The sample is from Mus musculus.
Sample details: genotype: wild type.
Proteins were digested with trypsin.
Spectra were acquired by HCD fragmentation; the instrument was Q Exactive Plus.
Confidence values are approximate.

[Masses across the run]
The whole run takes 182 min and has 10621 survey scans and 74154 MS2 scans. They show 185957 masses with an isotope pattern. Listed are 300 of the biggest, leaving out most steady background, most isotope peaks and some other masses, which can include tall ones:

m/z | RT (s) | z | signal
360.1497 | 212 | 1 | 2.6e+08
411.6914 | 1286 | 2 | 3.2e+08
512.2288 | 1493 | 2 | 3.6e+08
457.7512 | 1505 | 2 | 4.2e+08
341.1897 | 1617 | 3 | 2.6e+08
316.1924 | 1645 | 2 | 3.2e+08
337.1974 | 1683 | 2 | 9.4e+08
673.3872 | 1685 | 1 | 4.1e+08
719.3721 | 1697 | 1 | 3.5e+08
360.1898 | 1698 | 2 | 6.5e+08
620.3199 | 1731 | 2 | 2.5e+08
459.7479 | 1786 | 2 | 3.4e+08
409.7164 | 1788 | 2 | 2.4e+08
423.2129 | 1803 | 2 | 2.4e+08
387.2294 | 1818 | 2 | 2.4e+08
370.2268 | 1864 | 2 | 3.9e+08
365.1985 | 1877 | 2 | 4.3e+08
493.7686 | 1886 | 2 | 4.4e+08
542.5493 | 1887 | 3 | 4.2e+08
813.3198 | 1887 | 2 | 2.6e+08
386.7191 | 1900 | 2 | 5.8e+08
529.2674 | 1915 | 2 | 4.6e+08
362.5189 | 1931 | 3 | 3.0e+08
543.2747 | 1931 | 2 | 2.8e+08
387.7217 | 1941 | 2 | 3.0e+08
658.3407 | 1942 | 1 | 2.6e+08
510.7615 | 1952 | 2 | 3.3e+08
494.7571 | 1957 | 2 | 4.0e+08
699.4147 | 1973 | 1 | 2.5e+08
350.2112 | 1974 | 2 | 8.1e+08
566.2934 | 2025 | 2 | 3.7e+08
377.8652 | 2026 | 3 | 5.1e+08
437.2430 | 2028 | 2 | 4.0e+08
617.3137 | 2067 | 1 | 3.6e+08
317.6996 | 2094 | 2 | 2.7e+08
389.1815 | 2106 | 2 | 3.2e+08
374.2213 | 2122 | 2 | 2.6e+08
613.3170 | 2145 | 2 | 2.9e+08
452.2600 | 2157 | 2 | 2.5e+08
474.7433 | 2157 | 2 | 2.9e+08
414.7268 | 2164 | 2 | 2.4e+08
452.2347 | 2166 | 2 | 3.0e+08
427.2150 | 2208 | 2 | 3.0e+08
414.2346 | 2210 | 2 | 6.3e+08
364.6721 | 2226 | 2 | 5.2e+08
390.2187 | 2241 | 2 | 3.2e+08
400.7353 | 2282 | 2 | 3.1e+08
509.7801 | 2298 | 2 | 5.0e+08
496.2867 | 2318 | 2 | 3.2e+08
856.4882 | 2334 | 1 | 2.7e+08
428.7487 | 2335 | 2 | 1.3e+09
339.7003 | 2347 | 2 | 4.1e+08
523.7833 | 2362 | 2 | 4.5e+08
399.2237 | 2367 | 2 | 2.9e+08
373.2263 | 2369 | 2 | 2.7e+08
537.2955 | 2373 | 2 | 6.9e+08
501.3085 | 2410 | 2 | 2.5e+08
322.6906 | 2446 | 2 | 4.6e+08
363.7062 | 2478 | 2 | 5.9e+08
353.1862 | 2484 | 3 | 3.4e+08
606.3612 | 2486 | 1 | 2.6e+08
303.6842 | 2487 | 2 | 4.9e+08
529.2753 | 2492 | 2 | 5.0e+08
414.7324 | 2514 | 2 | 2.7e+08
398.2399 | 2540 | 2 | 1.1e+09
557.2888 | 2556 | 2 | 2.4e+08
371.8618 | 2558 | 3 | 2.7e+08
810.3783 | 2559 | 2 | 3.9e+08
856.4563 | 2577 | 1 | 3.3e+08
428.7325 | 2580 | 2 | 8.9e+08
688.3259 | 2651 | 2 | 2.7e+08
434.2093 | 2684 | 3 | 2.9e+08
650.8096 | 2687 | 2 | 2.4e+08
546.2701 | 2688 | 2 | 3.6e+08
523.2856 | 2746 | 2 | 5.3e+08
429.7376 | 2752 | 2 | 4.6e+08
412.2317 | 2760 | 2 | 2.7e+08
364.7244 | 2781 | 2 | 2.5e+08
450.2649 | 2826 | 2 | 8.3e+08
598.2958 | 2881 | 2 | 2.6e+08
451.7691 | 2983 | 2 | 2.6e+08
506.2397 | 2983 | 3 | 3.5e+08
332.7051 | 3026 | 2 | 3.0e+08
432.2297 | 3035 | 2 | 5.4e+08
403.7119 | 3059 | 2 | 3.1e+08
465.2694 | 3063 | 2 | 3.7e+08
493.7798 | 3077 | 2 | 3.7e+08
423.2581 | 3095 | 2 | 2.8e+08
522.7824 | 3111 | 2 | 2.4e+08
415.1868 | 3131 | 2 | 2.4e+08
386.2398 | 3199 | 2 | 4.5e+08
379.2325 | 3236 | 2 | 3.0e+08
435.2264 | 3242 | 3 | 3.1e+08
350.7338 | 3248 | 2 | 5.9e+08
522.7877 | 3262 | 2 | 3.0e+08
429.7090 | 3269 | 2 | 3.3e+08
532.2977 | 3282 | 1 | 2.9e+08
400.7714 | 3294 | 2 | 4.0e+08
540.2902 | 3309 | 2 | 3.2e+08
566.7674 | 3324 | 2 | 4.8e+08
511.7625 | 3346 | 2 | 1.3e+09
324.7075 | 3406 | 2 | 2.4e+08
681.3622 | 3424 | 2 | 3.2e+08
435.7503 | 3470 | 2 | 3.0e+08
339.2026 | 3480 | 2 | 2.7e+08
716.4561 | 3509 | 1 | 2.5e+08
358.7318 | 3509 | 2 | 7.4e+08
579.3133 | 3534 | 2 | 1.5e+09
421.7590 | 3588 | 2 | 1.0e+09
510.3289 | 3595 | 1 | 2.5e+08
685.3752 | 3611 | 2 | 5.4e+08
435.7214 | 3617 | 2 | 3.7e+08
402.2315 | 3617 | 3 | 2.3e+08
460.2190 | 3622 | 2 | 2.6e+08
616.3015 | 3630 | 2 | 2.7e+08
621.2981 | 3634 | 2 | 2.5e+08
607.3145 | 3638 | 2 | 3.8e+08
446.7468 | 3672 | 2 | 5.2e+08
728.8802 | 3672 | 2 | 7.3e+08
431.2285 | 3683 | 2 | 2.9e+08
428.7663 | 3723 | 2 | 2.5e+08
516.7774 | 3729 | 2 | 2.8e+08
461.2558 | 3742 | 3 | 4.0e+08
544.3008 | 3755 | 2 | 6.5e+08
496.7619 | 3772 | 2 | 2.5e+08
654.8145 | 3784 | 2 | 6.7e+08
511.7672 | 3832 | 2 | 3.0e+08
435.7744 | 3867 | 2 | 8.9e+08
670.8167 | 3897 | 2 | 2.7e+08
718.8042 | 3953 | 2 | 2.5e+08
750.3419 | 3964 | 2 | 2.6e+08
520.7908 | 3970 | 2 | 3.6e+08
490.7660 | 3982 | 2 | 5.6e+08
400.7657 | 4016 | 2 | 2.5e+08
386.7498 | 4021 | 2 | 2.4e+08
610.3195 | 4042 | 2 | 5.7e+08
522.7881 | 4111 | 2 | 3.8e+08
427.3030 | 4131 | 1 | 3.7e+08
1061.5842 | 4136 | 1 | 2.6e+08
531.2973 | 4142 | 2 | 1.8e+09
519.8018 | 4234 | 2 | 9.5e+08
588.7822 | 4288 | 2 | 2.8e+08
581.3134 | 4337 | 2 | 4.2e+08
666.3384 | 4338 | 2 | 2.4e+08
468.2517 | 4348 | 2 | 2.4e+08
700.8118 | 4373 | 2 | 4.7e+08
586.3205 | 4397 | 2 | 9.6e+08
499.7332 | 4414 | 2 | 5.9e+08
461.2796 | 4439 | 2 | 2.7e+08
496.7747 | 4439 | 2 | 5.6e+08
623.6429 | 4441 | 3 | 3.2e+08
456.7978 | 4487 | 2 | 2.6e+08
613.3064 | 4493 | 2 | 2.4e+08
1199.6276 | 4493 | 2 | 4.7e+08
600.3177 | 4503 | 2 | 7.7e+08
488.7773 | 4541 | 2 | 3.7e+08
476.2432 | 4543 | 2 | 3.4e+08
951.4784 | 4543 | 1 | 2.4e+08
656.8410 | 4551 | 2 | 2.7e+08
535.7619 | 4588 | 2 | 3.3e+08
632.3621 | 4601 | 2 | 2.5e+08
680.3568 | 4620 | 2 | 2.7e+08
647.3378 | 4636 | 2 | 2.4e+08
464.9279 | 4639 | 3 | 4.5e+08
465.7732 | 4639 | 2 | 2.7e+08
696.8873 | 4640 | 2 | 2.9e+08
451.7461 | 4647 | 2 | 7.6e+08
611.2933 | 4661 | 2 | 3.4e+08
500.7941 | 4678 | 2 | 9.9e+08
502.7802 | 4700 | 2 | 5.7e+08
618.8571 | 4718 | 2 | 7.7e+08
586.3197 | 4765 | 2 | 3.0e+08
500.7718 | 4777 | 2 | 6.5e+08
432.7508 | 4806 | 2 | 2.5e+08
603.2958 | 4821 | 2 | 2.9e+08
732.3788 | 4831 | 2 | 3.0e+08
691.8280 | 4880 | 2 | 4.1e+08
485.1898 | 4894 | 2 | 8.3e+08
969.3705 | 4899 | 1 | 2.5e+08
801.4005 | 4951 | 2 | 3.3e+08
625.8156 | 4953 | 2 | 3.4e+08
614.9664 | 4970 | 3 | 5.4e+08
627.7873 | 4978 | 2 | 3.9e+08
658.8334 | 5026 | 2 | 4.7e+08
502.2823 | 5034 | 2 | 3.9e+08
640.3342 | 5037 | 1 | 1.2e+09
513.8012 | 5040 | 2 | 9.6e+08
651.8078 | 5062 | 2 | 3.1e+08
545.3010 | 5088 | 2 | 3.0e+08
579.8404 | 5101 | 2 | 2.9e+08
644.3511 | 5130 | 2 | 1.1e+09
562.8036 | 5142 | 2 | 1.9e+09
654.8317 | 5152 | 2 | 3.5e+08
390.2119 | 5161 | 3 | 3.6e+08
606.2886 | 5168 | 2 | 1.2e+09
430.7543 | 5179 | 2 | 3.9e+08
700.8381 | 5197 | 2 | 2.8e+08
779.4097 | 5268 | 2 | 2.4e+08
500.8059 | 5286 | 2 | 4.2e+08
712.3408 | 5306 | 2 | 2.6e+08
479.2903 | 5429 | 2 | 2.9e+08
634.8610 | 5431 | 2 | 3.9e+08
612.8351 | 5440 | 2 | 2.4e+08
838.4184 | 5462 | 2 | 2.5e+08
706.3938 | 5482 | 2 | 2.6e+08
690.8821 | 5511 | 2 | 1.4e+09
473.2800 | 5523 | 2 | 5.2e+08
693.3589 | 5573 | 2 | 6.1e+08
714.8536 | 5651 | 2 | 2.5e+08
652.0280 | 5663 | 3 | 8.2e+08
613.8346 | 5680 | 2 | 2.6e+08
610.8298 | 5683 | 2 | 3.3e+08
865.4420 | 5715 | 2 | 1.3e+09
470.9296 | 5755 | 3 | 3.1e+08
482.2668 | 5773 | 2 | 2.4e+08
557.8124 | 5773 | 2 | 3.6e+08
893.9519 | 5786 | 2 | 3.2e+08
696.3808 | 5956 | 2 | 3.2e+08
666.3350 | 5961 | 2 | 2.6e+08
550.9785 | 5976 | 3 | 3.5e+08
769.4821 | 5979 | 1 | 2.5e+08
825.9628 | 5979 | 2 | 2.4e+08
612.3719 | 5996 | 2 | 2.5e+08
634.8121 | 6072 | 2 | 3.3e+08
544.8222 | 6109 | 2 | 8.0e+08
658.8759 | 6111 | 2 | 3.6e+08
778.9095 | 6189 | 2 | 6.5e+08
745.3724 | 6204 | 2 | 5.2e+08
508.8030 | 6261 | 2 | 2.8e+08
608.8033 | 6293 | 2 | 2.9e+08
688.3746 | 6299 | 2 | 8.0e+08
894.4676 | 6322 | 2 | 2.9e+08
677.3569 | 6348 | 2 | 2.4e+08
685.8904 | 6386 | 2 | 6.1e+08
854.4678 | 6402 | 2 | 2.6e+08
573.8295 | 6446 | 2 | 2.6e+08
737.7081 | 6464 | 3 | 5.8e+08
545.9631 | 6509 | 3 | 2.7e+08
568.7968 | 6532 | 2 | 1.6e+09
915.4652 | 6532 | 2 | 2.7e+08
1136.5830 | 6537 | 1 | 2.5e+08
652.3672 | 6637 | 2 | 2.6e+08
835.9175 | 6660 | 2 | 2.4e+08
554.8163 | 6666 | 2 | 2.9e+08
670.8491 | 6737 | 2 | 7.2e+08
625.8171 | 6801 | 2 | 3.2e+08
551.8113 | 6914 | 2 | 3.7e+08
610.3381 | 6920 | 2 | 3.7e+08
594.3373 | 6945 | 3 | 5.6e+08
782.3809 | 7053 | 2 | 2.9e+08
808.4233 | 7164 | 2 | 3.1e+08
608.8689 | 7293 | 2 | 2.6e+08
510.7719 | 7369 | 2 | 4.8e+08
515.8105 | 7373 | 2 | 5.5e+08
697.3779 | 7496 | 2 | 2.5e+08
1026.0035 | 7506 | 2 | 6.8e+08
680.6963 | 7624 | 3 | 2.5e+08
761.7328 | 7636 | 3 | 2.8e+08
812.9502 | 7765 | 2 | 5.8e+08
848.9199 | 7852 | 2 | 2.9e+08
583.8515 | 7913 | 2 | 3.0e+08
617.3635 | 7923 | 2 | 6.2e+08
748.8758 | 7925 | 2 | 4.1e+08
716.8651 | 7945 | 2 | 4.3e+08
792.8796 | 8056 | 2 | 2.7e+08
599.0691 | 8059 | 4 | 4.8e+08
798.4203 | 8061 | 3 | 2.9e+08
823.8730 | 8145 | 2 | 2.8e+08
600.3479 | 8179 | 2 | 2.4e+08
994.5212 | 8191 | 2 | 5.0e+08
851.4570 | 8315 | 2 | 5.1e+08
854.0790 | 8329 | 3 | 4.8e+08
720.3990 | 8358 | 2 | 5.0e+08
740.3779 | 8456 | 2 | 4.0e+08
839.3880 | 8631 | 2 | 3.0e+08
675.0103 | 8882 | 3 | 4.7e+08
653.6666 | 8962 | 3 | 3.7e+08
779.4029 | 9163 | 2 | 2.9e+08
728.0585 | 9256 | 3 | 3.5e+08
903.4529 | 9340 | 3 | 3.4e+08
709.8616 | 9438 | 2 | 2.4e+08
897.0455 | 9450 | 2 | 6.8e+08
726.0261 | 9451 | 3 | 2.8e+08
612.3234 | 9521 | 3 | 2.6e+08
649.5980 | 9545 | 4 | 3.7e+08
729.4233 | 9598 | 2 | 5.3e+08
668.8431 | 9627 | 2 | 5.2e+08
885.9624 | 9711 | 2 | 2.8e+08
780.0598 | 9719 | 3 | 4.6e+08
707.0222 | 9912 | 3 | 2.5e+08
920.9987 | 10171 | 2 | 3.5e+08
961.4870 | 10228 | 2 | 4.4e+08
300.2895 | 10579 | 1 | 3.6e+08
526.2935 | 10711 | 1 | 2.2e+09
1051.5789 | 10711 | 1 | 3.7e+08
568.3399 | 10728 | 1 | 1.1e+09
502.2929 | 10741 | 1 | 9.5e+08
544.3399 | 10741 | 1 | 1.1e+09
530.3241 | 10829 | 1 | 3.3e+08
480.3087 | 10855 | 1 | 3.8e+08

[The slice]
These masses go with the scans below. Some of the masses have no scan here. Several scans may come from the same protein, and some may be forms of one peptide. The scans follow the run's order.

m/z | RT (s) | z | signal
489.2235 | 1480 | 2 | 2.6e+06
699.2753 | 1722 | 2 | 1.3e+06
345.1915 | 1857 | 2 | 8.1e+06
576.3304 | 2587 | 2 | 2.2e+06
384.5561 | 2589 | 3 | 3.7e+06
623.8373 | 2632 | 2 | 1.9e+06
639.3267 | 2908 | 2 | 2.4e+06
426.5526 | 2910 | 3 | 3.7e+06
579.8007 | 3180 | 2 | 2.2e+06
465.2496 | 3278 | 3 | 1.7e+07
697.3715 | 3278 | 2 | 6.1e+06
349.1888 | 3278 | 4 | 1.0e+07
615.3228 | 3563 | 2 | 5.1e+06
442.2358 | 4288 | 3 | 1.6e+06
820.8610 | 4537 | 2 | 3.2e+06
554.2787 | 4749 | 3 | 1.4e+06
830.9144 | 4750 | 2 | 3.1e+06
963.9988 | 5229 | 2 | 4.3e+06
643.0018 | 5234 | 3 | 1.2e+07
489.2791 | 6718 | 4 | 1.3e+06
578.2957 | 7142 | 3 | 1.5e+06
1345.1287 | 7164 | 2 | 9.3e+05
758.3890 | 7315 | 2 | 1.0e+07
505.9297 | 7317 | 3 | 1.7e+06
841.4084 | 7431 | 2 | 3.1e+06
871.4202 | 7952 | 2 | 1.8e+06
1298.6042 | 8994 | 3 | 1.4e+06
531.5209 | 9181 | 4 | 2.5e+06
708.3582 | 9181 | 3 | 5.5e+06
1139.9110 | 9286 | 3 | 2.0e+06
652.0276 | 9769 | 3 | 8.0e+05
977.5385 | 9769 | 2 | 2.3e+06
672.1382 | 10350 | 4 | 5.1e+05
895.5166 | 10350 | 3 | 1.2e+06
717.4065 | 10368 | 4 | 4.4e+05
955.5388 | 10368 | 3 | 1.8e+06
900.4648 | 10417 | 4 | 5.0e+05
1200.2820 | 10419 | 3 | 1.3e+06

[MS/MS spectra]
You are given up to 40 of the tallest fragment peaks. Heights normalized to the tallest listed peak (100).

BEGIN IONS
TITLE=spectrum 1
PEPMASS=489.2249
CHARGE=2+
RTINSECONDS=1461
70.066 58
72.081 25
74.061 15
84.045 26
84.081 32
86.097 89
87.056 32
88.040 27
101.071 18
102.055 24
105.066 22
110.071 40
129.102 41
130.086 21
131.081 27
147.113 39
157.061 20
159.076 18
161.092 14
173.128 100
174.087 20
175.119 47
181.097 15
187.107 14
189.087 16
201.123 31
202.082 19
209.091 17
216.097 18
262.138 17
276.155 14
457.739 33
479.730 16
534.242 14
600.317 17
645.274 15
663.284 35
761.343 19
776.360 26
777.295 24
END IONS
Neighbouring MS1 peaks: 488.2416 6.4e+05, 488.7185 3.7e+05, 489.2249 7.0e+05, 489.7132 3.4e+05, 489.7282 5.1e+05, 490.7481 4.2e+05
Interpreted peaks: 86.097 imm. L/I, 129.102 y1-H2O, 147.113 y1, 663.284 y5, 87.056 a1, 84.081 imm. K-NH3, 776.360 y6, 84.045 imm. E-H2O, 102.055 imm. E, 130.086 y1-NH3, 174.087 a2, 202.082 b2, 645.274 y5-H2O, 276.155 y2, 534.242 y4
Candidate: NSIEEEEK
Confidence: firm

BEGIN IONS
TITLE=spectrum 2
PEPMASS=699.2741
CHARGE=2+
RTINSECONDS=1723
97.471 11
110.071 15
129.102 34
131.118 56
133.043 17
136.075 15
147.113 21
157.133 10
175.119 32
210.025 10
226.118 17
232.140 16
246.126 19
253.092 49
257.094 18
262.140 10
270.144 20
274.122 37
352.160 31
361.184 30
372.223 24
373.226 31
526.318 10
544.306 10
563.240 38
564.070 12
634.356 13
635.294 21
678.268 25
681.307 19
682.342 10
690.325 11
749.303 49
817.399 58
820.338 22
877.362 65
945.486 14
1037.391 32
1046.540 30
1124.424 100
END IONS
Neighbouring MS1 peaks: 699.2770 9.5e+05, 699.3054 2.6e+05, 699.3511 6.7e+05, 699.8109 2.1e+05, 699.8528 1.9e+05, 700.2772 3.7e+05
Interpreted peaks: 1124.424 y11, 877.362 y9, 749.303 y7, 563.240 y5, 274.122 b2, 175.119 y1, 1037.391 y10, 361.184 y3, 678.268 y6, 820.338 y8, 246.126 a2, 133.043 imm. C(cam), 232.140 y2
Candidate: LC(cam)SC(cam)GAADSDEGR
Confidence: firm

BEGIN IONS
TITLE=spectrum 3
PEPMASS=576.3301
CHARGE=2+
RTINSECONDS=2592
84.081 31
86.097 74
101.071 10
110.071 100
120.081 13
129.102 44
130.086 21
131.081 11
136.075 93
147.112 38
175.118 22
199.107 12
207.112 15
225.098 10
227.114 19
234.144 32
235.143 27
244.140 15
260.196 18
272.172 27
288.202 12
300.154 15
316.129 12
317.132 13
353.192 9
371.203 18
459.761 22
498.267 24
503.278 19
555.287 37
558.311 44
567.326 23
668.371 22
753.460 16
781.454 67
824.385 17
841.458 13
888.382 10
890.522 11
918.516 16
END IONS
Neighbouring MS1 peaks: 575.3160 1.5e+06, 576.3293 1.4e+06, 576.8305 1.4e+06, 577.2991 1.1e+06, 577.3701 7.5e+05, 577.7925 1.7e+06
Interpreted peaks: 110.071 imm. H, 86.097 imm. L/I, 781.454 b7, 129.102 y1-H2O, 147.112 y1, 555.287 b5, 234.144 y2, 84.081 imm. K-NH3, 567.326 prec-H2O^2, 459.761 b8^2, 668.371 b6, 130.086 y1-NH3, 227.114 b2-NH3, 503.278 b9^2, 371.203 y3, 753.460 a7, 918.516 b8, 244.140 b2, 890.522 a8, 225.098 internal-HS, 353.192 y3-H2O
Candidate: SRPVDILHSK
Confidence: firm

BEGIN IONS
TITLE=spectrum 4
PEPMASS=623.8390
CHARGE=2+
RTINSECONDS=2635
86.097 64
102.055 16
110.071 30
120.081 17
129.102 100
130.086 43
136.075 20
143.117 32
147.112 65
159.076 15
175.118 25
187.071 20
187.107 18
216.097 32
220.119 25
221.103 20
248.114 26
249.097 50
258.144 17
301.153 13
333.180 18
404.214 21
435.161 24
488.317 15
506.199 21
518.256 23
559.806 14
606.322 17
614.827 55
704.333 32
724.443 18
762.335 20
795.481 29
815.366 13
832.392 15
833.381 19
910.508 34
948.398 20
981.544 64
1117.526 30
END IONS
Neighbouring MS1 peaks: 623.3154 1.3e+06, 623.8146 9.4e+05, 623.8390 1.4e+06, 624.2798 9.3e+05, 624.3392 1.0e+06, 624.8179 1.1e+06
Interpreted peaks: 981.544 y9, 86.097 imm. L/I, 614.827 prec-H2O^2, 249.097 b2-NH3, 910.508 y8, 110.071 imm. H, 795.481 y7, 248.114 b2-H2O, 175.118 y1, 435.161 b4-NH3, 506.199 b5-NH3, 187.071 internal-AD, 724.443 y6, 488.317 y4, 159.076 internal-AD-CO, 559.806 y10^2
Candidate: QHADAVHLISR
Confidence: firm
Apparently also in the isolation window: KGDLQWNAGEK (2+, m/z 623.31): 147.112 y1, 404.214 y4, 518.256 y5, 704.333 y6, 832.392 y7, 1117.526 y10

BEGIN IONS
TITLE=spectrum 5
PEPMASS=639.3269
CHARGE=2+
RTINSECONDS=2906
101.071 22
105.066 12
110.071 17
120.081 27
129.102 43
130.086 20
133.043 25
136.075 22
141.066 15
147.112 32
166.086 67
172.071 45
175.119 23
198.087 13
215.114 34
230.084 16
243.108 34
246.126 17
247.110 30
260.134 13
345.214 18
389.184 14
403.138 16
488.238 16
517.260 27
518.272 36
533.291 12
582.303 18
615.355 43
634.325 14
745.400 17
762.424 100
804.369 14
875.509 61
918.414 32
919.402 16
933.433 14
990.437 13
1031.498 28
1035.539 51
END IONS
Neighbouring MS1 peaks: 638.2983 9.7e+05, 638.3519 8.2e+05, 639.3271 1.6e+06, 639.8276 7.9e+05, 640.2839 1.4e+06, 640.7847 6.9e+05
Interpreted peaks: 762.424 y6, 875.509 y7, 1035.539 y8, 172.071 b3, 129.102 y1-H2O, 615.355 y5, 518.272 y8^2, 215.114 a4, 243.108 b4, 147.112 y1, 120.081 imm. F, 133.043 imm. C(cam), 130.086 y1-NH3, 582.303 y10^2, 345.214 y3, 745.400 y6-NH3, 403.138 b5, 933.433 b9
Candidate: GGGAC(cam)LFNRPTK
Confidence: firm

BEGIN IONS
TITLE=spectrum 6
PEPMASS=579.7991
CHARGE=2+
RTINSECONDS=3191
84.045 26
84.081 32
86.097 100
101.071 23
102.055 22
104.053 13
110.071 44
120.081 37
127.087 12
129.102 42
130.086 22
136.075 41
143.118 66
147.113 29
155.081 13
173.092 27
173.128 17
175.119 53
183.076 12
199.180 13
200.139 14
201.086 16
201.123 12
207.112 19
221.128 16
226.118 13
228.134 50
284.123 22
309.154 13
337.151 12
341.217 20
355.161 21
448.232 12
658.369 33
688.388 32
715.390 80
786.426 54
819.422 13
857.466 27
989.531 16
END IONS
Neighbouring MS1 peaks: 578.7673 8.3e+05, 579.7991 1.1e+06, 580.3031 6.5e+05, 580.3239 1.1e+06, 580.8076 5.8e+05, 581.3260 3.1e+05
Interpreted peaks: 86.097 imm. L/I, 715.390 y6, 786.426 y7, 175.119 y1, 658.369 y5, 857.466 y8, 173.092 a2, 84.045 imm. E-H2O, 284.123 b3-H2O, 102.055 a1, 355.161 b4-H2O, 201.086 b2, 155.081 internal-GP, 226.118 internal-AGP, 448.232 y3, 183.076 b2-H2O, 127.087 internal-GP-CO
Candidate: EATAAGPIIC(cam)R
Confidence: firm

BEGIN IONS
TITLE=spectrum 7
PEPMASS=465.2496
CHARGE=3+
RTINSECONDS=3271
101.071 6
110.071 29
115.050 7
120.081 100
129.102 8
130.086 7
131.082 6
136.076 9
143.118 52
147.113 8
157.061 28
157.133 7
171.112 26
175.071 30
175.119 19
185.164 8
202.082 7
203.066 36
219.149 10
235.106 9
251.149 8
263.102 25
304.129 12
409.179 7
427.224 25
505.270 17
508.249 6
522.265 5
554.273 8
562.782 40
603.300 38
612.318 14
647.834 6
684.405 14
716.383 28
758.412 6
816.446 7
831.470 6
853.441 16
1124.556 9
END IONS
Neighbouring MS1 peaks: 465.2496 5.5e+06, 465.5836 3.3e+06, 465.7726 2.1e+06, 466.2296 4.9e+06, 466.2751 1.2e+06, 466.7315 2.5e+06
Interpreted peaks: 143.118 a2, 562.782 y9^2, 603.300 y4, 110.071 imm. H, 716.383 y5, 171.112 b2, 427.224 y6^2, 175.119 y1, 505.270 y8^2, 853.441 y6, 612.318 y10^2, 1124.556 y9, 136.076 imm. Y, 554.273 y9-NH3^2, 251.149 internal-HL, 409.179 internal-N(deam)GVH, 647.834 y11^2, 101.071 imm. Q
Candidate: VAVN(deam)GVHLHYQR
Confidence: firm

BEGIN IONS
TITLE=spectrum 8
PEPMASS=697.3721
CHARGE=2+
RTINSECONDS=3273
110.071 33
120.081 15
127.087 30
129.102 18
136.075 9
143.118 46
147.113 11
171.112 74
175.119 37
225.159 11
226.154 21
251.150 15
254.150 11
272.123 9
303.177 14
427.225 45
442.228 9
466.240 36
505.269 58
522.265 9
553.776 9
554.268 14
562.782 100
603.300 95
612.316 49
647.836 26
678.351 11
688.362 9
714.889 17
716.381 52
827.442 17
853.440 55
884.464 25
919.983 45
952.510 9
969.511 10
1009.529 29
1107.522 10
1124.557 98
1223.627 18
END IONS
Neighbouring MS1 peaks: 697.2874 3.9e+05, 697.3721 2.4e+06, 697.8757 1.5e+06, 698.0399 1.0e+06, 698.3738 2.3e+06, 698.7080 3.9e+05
The same neutral mass as scan 7, at another charge and at about the same time. Recurring here: scan 7's y5, y6, y6^2, y8^2, y9, y9^2, y10^2 and y11^2.
Interpreted peaks: 562.782 y9^2, 1124.557 y9, 603.300 y4, 171.112 b2, 505.269 y8^2, 853.440 y6, 716.381 y5, 612.316 y10^2, 143.118 a2, 427.225 y6^2, 175.119 y1, 466.240 y3, 110.071 imm. H, 1009.529 y8, 647.836 y11^2, 1223.627 y10, 251.150 internal-HL, 554.268 y9-NH3^2, 303.177 y2, 678.351 b7, 1107.522 y9-NH3, 136.075 imm. Y, 688.362 prec-H2O^2, 272.123 internal-VN(deam)G, 952.510 y7, 442.228 b5
Candidate: VAVN(deam)GVHLHYQR
Confidence: firm

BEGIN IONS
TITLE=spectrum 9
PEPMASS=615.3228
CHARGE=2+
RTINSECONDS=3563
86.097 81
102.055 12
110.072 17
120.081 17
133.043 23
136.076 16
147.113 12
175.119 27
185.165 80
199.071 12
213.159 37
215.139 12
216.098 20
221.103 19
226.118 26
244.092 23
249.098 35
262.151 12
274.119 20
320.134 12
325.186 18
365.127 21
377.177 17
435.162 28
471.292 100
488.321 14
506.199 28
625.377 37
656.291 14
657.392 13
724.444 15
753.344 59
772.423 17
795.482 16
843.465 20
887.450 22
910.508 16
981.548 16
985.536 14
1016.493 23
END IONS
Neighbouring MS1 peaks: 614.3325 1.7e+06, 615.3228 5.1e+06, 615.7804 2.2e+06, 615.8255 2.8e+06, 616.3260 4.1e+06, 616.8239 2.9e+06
Relative to scan 4, this peptide measures about 17.03 Da lighter. Recurring here: scan 4's y1, y4, y6, y7, y8 and y9.
Interpreted peaks: 471.292 y4-NH3, 86.097 imm. L/I, 625.377 y5, 249.098 b2, 435.162 b4, 506.199 b5, 175.119 y1, 221.103 a2, 110.072 imm. H, 910.508 y8, 795.482 y7, 981.548 y9, 724.444 y6, 488.321 y4, 262.151 y2, 320.134 b3
Candidate: (pyro)-QHADAVHLISR
Confidence: firm

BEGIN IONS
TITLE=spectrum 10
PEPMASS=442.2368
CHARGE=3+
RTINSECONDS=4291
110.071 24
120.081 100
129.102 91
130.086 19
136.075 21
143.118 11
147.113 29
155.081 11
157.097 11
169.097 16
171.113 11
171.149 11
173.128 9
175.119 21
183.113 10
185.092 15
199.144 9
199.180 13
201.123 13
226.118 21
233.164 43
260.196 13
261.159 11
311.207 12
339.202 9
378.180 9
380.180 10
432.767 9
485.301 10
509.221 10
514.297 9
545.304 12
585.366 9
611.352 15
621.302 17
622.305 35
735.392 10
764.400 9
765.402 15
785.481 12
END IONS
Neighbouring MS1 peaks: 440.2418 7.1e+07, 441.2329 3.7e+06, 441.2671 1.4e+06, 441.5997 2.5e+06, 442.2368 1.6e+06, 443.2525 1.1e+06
Interpreted peaks: no assignments
Candidate: not identified

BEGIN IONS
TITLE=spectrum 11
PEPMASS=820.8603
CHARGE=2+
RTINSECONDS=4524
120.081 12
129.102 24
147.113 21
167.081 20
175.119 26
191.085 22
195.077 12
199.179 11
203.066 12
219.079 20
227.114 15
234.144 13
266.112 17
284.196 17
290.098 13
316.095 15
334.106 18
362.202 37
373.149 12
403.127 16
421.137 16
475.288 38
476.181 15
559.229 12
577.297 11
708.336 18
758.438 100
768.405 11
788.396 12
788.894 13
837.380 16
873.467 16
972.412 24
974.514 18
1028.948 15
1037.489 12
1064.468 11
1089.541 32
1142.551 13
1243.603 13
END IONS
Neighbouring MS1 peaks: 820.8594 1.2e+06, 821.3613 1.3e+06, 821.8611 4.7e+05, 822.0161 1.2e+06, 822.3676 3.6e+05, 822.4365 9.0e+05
Interpreted peaks: 758.438 y8, 475.288 y5, 362.202 y4, 1089.541 y11, 129.102 y1-H2O, 191.085 a2, 147.113 y1, 219.079 b2, 334.106 b3, 974.514 y10, 421.137 b4, 873.467 y9, 403.127 b4-H2O, 316.095 b3-H2O, 234.144 y2, 290.098 internal-SDS, 203.066 internal-SD
Candidate: MSDSMDTDPSVLGASK
Confidence: firm

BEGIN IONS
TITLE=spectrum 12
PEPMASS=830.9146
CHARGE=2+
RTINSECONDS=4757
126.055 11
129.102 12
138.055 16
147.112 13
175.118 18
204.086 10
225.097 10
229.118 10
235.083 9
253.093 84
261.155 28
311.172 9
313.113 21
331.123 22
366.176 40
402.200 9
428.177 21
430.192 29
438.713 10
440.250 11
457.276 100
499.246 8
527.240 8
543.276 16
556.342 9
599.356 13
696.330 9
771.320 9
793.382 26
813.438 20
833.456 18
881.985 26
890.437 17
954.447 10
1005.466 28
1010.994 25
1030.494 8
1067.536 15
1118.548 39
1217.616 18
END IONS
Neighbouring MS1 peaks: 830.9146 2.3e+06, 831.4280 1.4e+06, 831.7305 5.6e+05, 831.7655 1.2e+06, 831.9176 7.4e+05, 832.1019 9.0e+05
Interpreted peaks: 457.276 y4, 1118.548 y10, 1005.466 y9, 261.155 y2, 331.123 internal-N(deam)GSA, 1217.616 y11, 890.437 y8, 543.276 b6, 147.112 y1, 129.102 y1-H2O, 440.250 y4-NH3, 229.118 b2, 311.172 internal-PVN, 556.342 y5
Candidate: IN(deam)GSAVIDSSC(cam)VPVNK
Confidence: firm

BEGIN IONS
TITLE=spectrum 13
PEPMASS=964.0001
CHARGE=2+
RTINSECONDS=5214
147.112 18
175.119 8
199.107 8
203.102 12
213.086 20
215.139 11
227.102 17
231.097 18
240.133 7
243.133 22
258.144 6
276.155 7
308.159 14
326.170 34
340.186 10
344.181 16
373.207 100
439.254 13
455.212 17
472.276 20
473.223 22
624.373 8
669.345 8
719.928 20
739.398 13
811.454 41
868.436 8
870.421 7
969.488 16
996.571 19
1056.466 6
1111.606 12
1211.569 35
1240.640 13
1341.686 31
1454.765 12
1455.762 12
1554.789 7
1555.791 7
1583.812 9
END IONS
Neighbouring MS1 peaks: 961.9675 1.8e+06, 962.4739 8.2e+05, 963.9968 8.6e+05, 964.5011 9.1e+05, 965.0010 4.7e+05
Interpreted peaks: 373.207 y3, 811.454 y7, 326.170 b3-H2O, 1341.686 y12, 243.133 internal-IE, 473.223 b4, 213.086 b2-H2O, 472.276 y4, 996.571 y9, 147.112 y1, 231.097 b2, 227.102 internal-PE, 455.212 b4-H2O, 344.181 b3, 439.254 internal-PLEV, 1240.640 y11, 1455.762 y13 13C, 1111.606 y10, 203.102 a2, 1454.765 y13, 215.139 internal-TI, 340.186 internal-PLE, 1583.812 y14, 669.345 b6-H2O, 199.107 internal-PE-CO, 1555.791 b14 13C, 1554.789 b14, 276.155 y2, 258.144 y2-H2O
Candidate: ETIELTEDGKPLEVPEK
Confidence: firm

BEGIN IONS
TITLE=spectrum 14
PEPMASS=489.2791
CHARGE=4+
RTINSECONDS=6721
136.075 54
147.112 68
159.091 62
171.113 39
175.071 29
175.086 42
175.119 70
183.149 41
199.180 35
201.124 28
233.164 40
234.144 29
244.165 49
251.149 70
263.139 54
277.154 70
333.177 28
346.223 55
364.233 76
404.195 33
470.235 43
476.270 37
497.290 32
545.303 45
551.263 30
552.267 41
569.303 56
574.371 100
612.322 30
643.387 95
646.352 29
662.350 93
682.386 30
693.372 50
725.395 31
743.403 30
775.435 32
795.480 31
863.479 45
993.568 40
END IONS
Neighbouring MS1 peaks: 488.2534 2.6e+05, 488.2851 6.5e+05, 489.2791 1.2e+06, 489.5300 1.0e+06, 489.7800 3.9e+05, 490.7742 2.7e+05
Interpreted peaks: 574.371 b5, 364.233 b3, 251.149 b2, 147.112 y1, 569.303 y5, 346.223 b3-H2O, 470.235 y4, 993.568 y9, 497.290 y9^2, 682.386 y6, 333.177 y3
Candidate: HLLPLVQC(cam)PTLIVHGEK
Confidence: firm
Apparently also in the isolation window: HVFIDLPTLQER (3+, m/z 489.94): 175.119 y1, 545.303 y4, 646.352 y5, 725.395 b6, 743.403 y6

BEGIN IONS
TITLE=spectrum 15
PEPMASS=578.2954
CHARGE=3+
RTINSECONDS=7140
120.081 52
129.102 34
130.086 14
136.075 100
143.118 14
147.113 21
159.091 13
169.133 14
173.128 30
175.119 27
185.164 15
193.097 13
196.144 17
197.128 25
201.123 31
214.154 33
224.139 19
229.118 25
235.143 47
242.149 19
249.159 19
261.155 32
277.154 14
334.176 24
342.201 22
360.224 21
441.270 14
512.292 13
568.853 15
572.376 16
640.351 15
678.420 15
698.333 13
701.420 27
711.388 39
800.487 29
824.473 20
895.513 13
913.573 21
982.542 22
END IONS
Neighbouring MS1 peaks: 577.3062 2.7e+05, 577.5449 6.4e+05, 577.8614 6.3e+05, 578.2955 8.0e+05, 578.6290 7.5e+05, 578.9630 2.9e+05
Interpreted peaks: 136.075 imm. Y, 235.143 a2, 711.388 y6, 175.119 y1, 982.542 y9, 824.473 y7, 640.351 y5, 895.513 y8, 512.292 y4
Candidate: YVDLMESAIAQSIHR
Confidence: firm

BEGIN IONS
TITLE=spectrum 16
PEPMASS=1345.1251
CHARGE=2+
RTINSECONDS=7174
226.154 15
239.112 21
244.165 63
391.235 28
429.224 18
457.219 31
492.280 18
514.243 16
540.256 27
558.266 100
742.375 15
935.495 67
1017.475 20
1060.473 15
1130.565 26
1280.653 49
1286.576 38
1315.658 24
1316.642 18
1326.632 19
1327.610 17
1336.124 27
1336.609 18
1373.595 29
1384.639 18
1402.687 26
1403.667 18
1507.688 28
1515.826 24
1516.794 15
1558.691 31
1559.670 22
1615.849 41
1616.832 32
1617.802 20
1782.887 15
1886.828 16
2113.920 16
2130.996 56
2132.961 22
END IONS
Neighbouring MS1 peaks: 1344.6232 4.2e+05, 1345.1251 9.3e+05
Interpreted peaks: 558.266 b5, 244.165 y2, 2130.996 y19, 1286.576 y11, 457.219 b4, 1558.691 y14, 1373.595 y12, 391.235 y3, 1336.124 prec-NH3^2, 540.256 b5-H2O, 1130.565 b10, 1402.687 b13, 1315.658 b12, 239.112 internal-HT, 1017.475 b9, 492.280 y4, 1384.639 b13-H2O, 429.224 a4, 1886.828 y17, 2113.920 y19-NH3, 742.375 y6, 226.154 y2-H2O, 1060.473 y9
Candidate: ATFHTPFSQLGQSPEAC(cam)SSYTFPK selected as M+1
Confidence: firm

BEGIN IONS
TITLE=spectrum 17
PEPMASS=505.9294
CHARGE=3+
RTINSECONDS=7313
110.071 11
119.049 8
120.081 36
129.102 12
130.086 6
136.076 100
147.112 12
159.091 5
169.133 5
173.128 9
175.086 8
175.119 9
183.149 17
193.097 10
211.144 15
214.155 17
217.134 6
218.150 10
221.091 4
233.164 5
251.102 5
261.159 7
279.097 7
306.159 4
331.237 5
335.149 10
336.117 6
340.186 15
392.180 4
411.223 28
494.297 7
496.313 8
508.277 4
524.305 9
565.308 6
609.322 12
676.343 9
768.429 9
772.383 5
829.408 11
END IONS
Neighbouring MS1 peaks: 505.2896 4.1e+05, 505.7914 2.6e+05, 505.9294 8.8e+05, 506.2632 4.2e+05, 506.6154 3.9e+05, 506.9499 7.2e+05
Interpreted peaks: 136.076 imm. Y, 411.223 b4, 183.149 a2, 340.186 b3, 211.144 b2, 609.322 y5, 129.102 y1-H2O, 147.112 y1, 829.408 y7, 218.150 y2, 193.097 internal-YG-CO, 524.305 b5, 496.313 a5, 279.097 internal-YD, 494.297 y4, 130.086 y1-NH3, 336.117 internal-GYD, 772.383 y6, 251.102 internal-YD-CO, 331.237 y3, 221.091 internal-YG, 392.180 internal-DYL
Candidate: PLEALYGYDYLAK
Confidence: firm

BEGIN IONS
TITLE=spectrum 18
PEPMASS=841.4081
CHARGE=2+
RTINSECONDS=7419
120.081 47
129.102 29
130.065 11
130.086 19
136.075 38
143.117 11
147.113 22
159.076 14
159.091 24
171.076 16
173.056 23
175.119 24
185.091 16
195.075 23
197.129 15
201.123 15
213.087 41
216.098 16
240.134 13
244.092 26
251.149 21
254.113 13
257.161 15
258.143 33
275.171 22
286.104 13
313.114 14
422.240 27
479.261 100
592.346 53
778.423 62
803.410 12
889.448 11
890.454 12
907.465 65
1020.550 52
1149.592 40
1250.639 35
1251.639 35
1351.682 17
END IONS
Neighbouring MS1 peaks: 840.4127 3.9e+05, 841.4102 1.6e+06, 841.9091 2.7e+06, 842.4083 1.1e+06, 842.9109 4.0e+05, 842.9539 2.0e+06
Interpreted peaks: 479.261 y4, 907.465 y7, 778.423 y6, 592.346 y5, 1020.550 y8, 120.081 imm. F, 1149.592 y9, 1251.639 y10 13C, 1250.639 y10, 258.143 y2-NH3, 129.102 y1-H2O, 422.240 y3, 244.092 b3, 159.091 imm. W, 173.056 b2, 275.171 y2, 147.113 y1, 130.086 y1-NH3, 1351.682 y11, 216.098 a3, 257.161 y2-H2O, 313.114 b4-H2O, 159.076 internal-AS, 890.454 y7-H2O 13C, 889.448 y7-H2O
Candidate: GDASTTEIEWLGFQK
Confidence: firm

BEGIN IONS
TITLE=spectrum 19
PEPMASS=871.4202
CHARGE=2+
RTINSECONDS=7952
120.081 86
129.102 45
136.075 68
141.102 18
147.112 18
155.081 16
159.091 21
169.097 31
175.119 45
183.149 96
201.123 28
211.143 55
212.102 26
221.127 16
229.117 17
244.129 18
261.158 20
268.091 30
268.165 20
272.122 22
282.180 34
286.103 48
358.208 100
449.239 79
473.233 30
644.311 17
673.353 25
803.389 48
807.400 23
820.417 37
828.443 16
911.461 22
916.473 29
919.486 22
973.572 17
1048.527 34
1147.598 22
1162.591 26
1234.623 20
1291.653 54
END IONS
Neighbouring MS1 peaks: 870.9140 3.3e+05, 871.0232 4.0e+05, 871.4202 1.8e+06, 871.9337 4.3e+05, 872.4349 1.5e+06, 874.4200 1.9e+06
Interpreted peaks: 358.208 y3, 120.081 imm. F, 1291.653 y12, 286.103 b3-H2O, 803.389 y7-NH3, 129.102 y1-H2O, 820.417 y7, 1048.527 y9, 473.233 y4, 201.123 internal-SL, 212.102 internal-PN, 673.353 y6, 919.486 y8, 1147.598 y10, 261.158 y2, 1234.623 y11, 147.112 y1, 244.129 y2-NH3, 229.117 internal-VE
Candidate: N(deam)STFGSVEVFSLDPNK
Confidence: good

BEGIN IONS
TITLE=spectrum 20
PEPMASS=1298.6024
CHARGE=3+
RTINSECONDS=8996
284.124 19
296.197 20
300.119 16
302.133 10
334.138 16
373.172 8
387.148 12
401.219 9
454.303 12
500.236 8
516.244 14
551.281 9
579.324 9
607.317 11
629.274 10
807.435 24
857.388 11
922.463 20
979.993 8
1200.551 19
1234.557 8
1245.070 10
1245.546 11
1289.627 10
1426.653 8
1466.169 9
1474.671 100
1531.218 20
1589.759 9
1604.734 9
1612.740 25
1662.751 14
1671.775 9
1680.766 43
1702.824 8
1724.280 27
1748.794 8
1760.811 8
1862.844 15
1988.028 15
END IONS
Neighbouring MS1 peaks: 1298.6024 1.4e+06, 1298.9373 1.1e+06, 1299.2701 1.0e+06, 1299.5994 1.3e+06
Interpreted peaks: 1474.671 y27^2, 1680.766 y31^2, 1724.280 y32^2, 807.435 y7, 922.463 y8, 1531.218 y28^2, 1200.551 y10, 300.119 internal-PSD, 334.138 b3, 1862.844 y16, 516.244 b5-H2O, 387.148 internal-SPSD, 1245.070 y23^2, 1671.775 y31-H2O^2, 1466.169 y27-NH3^2
Candidate: EFGISPSDIPFSQGGGSRPDLSPSYDYDDFSPSITR
Confidence: good

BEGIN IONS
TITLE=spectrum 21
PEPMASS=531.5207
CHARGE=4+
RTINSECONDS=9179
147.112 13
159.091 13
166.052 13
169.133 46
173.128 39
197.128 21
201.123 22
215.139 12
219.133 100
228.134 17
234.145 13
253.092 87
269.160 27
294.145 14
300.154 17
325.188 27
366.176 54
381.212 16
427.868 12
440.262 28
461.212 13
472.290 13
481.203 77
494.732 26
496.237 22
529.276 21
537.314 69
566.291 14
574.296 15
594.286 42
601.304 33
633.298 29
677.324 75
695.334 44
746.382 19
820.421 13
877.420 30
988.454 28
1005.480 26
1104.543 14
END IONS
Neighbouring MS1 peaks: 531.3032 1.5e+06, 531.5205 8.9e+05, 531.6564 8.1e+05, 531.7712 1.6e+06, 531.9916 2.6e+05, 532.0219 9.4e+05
Interpreted peaks: 253.092 b2, 481.203 b4, 677.324 b6-H2O, 366.176 b3, 169.133 internal-PV-CO, 695.334 b6, 594.286 b5, 601.304 y10^2, 877.420 y7, 633.298 y5, 988.454 y8-NH3, 325.188 internal-INP, 494.732 y8-NH3^2, 1005.480 y8, 496.237 y4, 197.128 internal-PV, 746.382 y6, 228.134 internal-IN, 381.212 y3, 1104.543 y9, 566.291 a5, 234.145 y2, 147.112 y1, 215.139 internal-IT
Candidate: DHIDITINPVQMLHDFSK
Confidence: firm

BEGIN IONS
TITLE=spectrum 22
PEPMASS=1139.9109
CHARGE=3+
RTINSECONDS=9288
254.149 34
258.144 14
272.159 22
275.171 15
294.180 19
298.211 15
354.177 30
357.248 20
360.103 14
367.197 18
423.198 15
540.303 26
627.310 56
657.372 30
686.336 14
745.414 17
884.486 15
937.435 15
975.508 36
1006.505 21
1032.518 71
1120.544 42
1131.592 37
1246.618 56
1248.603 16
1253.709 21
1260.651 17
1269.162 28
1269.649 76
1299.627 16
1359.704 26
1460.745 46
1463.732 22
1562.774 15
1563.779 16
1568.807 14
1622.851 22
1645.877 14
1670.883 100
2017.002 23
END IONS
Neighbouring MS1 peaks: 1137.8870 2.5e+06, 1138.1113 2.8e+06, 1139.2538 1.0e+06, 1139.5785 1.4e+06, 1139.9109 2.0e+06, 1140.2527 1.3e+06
Interpreted peaks: 1670.883 y15, 1032.518 y9, 1246.618 y11, 1460.745 y13, 1120.544 b11, 1131.592 y10, 975.508 y8, 354.177 internal-PQQ, 1359.704 y12, 540.303 internal-PITLD, 1006.505 b10, 745.414 y6, 298.211 b3, 258.144 internal-VGT
Candidate: LALYTAC(cam)GGVNPQQC(cam)LPITLDVGTENEELLK selected as M+1
Confidence: good

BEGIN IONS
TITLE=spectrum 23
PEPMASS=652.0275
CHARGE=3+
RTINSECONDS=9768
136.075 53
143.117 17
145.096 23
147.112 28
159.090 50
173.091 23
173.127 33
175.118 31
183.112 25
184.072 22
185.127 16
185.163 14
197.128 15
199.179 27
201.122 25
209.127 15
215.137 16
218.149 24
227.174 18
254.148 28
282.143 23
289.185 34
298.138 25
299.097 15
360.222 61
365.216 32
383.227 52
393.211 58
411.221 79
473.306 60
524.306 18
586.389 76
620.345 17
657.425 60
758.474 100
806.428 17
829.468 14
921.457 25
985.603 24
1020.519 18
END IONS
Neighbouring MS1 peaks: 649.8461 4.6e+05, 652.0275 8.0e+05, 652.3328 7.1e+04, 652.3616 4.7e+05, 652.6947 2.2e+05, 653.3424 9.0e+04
Interpreted peaks: 758.474 y8, 411.221 b4, 586.389 y6, 360.222 y4, 473.306 y5, 657.425 y7, 393.211 b4-H2O, 383.227 a4, 159.090 imm. W, 289.185 y3, 147.112 y1, 199.179 internal-LL-CO, 298.138 b3, 201.122 y2-NH3, 183.112 a2, 218.149 y2, 985.603 y11, 173.091 internal-TA, 145.096 y3^2, 227.174 internal-LL, 524.306 b5, 215.137 internal-IT, 185.127 internal-AL, 197.128 internal-IT-H2O
Candidate: (pyro)-QVSLLGWSDGGITALIAAAK
Confidence: firm

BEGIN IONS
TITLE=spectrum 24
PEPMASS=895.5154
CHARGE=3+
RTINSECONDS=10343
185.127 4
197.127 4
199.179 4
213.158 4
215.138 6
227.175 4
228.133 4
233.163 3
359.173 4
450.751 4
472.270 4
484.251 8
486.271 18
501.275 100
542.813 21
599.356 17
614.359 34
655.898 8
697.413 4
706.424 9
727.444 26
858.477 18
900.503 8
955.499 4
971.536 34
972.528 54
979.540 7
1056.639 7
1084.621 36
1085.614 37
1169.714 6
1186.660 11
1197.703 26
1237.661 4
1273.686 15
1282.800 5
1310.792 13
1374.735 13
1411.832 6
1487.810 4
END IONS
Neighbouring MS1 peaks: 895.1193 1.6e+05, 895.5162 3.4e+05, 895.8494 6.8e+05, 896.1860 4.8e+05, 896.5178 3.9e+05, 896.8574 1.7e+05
Interpreted peaks: 501.275 y5, 972.528 y9, 1085.614 y10, 1084.621 b11, 971.536 b10, 614.359 y6, 727.444 y7, 1197.703 b12, 542.813 b11^2, 486.271 b10^2, 858.477 y8, 599.356 b12^2, 1273.686 y12, 1310.792 b13, 1374.735 y13, 1186.660 y11, 706.424 b14^2, 900.503 b9, 484.251 y5-NH3, 655.898 b13^2, 979.540 b19^2, 1169.714 a12, 1411.832 b14, 215.138 internal-LT, 1282.800 a13, 450.751 b9^2, 227.175 internal-IL, 228.133 internal-LN, 1487.810 y14, 955.499 y9-NH3, 185.127 b2, 697.413 b14-H2O^2, 197.127 internal-LT-H2O, 199.179 internal-IL-CO, 359.173 internal-LNM
Candidate: LAANRVFGAAILLTSTLNMLIPSAAR
Confidence: firm

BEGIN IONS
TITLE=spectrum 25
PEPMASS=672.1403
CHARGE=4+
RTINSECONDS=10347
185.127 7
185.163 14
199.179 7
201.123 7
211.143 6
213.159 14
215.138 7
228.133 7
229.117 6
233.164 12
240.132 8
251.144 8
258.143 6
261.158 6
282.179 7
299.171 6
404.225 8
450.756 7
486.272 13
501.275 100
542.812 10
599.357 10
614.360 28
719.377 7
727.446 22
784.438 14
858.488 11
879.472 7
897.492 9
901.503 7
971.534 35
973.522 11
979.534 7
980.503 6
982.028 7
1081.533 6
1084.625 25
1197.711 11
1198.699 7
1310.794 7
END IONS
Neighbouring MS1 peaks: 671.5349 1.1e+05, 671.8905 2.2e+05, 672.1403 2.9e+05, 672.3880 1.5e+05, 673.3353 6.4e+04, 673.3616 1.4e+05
Interpreted peaks: 501.275 y5, 971.534 b10, 614.360 y6, 1084.625 b11, 727.446 y7, 486.272 b10^2, 1197.711 b12, 858.488 y8, 542.812 b11^2, 599.357 b12^2, 251.144 y5^2, 404.225 y4, 185.127 b2, 228.133 internal-LN, 1310.794 b13, 450.756 b9^2, 215.138 internal-LT, 979.534 b19^2, 211.143 internal-IP, 299.171 y6-NH3^2
Candidate: LAANRVFGAAILLTSTLNMLIPSAAR selected as M+1
Confidence: good

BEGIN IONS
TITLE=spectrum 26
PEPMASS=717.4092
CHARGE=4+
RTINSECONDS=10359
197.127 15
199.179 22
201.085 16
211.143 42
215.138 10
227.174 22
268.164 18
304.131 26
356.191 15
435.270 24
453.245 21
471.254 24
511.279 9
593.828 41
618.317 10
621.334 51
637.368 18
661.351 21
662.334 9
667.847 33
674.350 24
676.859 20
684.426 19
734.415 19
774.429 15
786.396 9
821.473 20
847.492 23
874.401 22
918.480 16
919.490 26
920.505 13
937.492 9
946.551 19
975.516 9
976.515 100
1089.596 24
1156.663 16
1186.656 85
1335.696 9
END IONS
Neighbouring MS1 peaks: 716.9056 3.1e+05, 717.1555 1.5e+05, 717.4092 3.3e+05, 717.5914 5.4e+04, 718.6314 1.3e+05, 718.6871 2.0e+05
Interpreted peaks: 976.515 y9, 1186.656 y11, 621.334 y5, 211.143 internal-PI, 593.828 y11^2, 667.847 b13-H2O^2, 304.131 b3, 919.490 y8, 1089.596 y10, 435.270 y3, 674.350 b7, 227.174 internal-II, 199.179 internal-II-CO, 453.245 internal-PIGGQ, 676.859 b13^2, 734.415 y6, 268.164 internal-AVP, 197.127 internal-VP, 356.191 internal-IGGQ, 215.138 internal-TI, 511.279 b10^2
Candidate: VGM(ox)LSAVPHLVMTIIVPIGGQIADFLR selected as M+3
Confidence: good

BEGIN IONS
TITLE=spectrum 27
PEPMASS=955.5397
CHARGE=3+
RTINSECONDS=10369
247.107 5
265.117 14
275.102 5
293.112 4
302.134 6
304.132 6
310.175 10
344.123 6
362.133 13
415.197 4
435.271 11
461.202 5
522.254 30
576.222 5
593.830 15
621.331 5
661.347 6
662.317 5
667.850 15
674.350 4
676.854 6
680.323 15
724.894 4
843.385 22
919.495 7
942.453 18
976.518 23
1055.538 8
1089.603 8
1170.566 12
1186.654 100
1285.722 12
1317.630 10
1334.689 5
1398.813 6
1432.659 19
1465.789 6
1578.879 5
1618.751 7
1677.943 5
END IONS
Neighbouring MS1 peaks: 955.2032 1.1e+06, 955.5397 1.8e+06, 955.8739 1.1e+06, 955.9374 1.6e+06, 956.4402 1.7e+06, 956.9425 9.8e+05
Interpreted peaks: 1186.654 y11, 976.518 y9, 667.850 b13-H2O^2, 593.830 y11^2, 1285.722 y12, 435.271 y3, 1089.603 y10, 919.495 y8, 304.132 b3, 676.854 b13^2, 1465.789 b14, 1398.813 y13, 1677.943 b16, 1578.879 b15, 621.331 y5, 1334.689 b13-H2O, 674.350 b7
Candidate: VGM(ox)LSAVPHLVMTIIVPIGGQIADFLR selected as M+1
Confidence: good

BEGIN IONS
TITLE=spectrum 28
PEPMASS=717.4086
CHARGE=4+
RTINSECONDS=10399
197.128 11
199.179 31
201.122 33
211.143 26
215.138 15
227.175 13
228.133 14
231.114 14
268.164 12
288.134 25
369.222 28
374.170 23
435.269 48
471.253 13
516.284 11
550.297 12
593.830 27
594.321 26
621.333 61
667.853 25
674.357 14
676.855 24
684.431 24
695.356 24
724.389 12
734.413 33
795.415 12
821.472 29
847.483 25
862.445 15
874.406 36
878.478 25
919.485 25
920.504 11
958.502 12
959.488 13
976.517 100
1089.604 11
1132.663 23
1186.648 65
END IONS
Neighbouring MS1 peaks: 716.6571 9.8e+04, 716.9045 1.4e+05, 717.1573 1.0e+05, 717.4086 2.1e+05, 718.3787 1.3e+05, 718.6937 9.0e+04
Interpreted peaks: 976.517 y9, 1186.648 y11, 621.333 y5, 435.269 y3, 201.122 internal-LS, 734.413 y6, 199.179 internal-II-CO, 593.830 y11^2, 211.143 internal-PI, 667.853 b13-H2O^2, 288.134 b3, 919.485 y8, 695.356 internal-PHLVM(ox)T, 676.855 b13^2, 215.138 internal-TI, 228.133 internal-IGG, 959.488 y9-NH3, 227.175 internal-II, 550.297 y4, 268.164 internal-AVP, 724.389 b14-H2O^2, 958.502 y9-H2O, 1089.604 y10, 197.128 internal-VP
Candidate: VGMLSAVPHLVM(ox)TIIVPIGGQIADFLR selected as M+3
Confidence: fair
Other contenders: VGM(ox)LSAVPHLVMTIIVPIGGQIADFLR selected as M+3 [speculative]

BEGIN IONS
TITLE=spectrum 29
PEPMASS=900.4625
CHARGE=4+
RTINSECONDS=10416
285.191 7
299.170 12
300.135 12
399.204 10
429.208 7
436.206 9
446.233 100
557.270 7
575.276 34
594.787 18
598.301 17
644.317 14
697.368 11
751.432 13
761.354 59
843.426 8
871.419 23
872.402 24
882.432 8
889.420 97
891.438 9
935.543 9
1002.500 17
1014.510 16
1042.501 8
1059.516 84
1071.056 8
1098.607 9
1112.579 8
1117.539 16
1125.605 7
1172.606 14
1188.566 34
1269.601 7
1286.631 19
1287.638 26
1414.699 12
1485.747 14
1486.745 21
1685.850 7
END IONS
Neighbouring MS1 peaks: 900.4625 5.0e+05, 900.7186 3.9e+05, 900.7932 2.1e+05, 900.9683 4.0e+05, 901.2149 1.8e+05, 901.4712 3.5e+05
Interpreted peaks: 446.233 y4, 889.420 y7, 1059.516 y9, 761.354 y6, 575.276 y5, 1188.566 b12, 1287.638 b13, 872.402 b9-NH3, 871.419 b9-H2O, 1486.745 b15, 1286.631 y11, 598.301 internal-PMAVAQ, 1002.500 y8, 1117.539 b11, 1172.606 y10, 1485.747 y13, 1414.699 y12, 299.170 internal-VAQ, 300.135 internal-PMA, 399.204 internal-GLPM, 436.206 y7-H2O^2, 843.426 y15^2, 1112.579 y20-NH3^2, 1042.501 y9-NH3, 429.208 y4-NH3, 557.270 y5-H2O, 1269.601 y11-NH3, 1685.850 y15
Candidate: GVGVNEYGLPMAVAQVLSQSLAQNLGIQWEPSSR
Confidence: good

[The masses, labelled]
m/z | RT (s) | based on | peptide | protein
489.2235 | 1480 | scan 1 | NSIEEEEK | Slc2a13
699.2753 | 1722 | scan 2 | LC(cam)SC(cam)GAADSDEGR | Slc2a13
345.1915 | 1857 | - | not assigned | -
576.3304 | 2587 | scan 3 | SRPVDILHSK | Ermn
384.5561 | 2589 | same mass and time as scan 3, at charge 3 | SRPVDILHSK | Ermn
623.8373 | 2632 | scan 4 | QHADAVHLISR | Adam23
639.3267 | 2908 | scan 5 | GGGAC(cam)LFNRPTK | Adam23
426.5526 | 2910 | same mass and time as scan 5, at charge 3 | GGGAC(cam)LFNRPTK | Adam23
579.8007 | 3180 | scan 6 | EATAAGPIIC(cam)R | Slc2a13
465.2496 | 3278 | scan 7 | VAVN(deam)GVHLHYQR | Bphl
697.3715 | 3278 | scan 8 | VAVN(deam)GVHLHYQR | Bphl
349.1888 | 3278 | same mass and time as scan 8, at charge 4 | VAVN(deam)GVHLHYQR | Bphl
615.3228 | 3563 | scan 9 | (pyro)-QHADAVHLISR | Adam23
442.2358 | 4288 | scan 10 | not assigned | -
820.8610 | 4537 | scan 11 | MSDSMDTDPSVLGASK | Rab3b
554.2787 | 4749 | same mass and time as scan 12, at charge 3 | IN(deam)GSAVIDSSC(cam)VPVNK | Slc2a13
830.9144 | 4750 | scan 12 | IN(deam)GSAVIDSSC(cam)VPVNK | Slc2a13
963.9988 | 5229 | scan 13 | ETIELTEDGKPLEVPEK | Slc17a6
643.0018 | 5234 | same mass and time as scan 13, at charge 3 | ETIELTEDGKPLEVPEK | Slc17a6
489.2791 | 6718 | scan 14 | HLLPLVQC(cam)PTLIVHGEK | Bphl
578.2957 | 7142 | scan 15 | YVDLMESAIAQSIHR | Cadps2
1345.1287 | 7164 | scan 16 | ATFHTPFSQLGQSPEAC(cam)SSYTFPK selected as M+1 | Eci2
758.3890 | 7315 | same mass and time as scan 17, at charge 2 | PLEALYGYDYLAK | Bphl
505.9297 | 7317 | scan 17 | PLEALYGYDYLAK | Bphl
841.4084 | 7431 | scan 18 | GDASTTEIEWLGFQK | Ermn
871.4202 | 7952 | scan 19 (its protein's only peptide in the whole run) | N(deam)STFGSVEVFSLDPNK | Cd38 (rests on one peptide)
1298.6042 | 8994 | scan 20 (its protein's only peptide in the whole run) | EFGISPSDIPFSQGGGSRPDLSPSYDYDDFSPSITR | Kif2a (rests on one peptide)
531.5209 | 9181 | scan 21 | DHIDITINPVQMLHDFSK | Adam23
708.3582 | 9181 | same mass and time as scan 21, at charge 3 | DHIDITINPVQMLHDFSK | Adam23
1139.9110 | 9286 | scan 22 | LALYTAC(cam)GGVNPQQC(cam)LPITLDVGTENEELLK selected as M+1 | Me1
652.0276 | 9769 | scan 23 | (pyro)-QVSLLGWSDGGITALIAAAK | Bphl
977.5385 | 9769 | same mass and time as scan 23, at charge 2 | (pyro)-QVSLLGWSDGGITALIAAAK | Bphl
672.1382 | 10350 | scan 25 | LAANRVFGAAILLTSTLNMLIPSAAR selected as M+1 | Slc17a6
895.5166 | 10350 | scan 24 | LAANRVFGAAILLTSTLNMLIPSAAR | Slc17a6
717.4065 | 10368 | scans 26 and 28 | VGM(ox)LSAVPHLVMTIIVPIGGQIADFLR selected as M+3 | Slc17a6
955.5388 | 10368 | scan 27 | VGM(ox)LSAVPHLVMTIIVPIGGQIADFLR selected as M+1 | Slc17a6
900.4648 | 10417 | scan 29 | GVGVNEYGLPMAVAQVLSQSLAQNLGIQWEPSSR | Adam23
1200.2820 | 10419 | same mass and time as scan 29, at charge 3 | GVGVNEYGLPMAVAQVLSQSLAQNLGIQWEPSSR | Adam23

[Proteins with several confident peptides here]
- Scans 1, 2, 6 and 12: 4 peptides of Proton myo-inositol cotransporter (Slc2a13, Q3UHK1). These scans cover residues 286-304, 446-461 and 602-614 of its 637 residues.
- Scans 3 and 18: 2 peptides of Ermin (Ermn, Q5EBJ4). These scans cover residues 143-167 of its 281 residues.
- Scans 4, 5, 9, 21 and 29: 4 peptides of Disintegrin and metalloproteinase domain-containing protein 23 (Adam23, Q9R1V7). These scans cover residues 354-371, 378-388, 410-443 and 484-495 of its 829 residues.
- Scans 7, 8, 14, 17 and 23: 4 peptides of Serine hydrolase BPHL (Bphl, Q8R164). These scans cover residues 44-55, 132-151, 192-204 and 227-243 of its 291 residues.
- Scans 13, 24, 25, 26, 27 and 28: 3 peptides of Vesicular glutamate transporter 2 (Slc17a6, Q8BLE7). These scans cover residues 39-55, 149-174 and 348-374 of its 582 residues.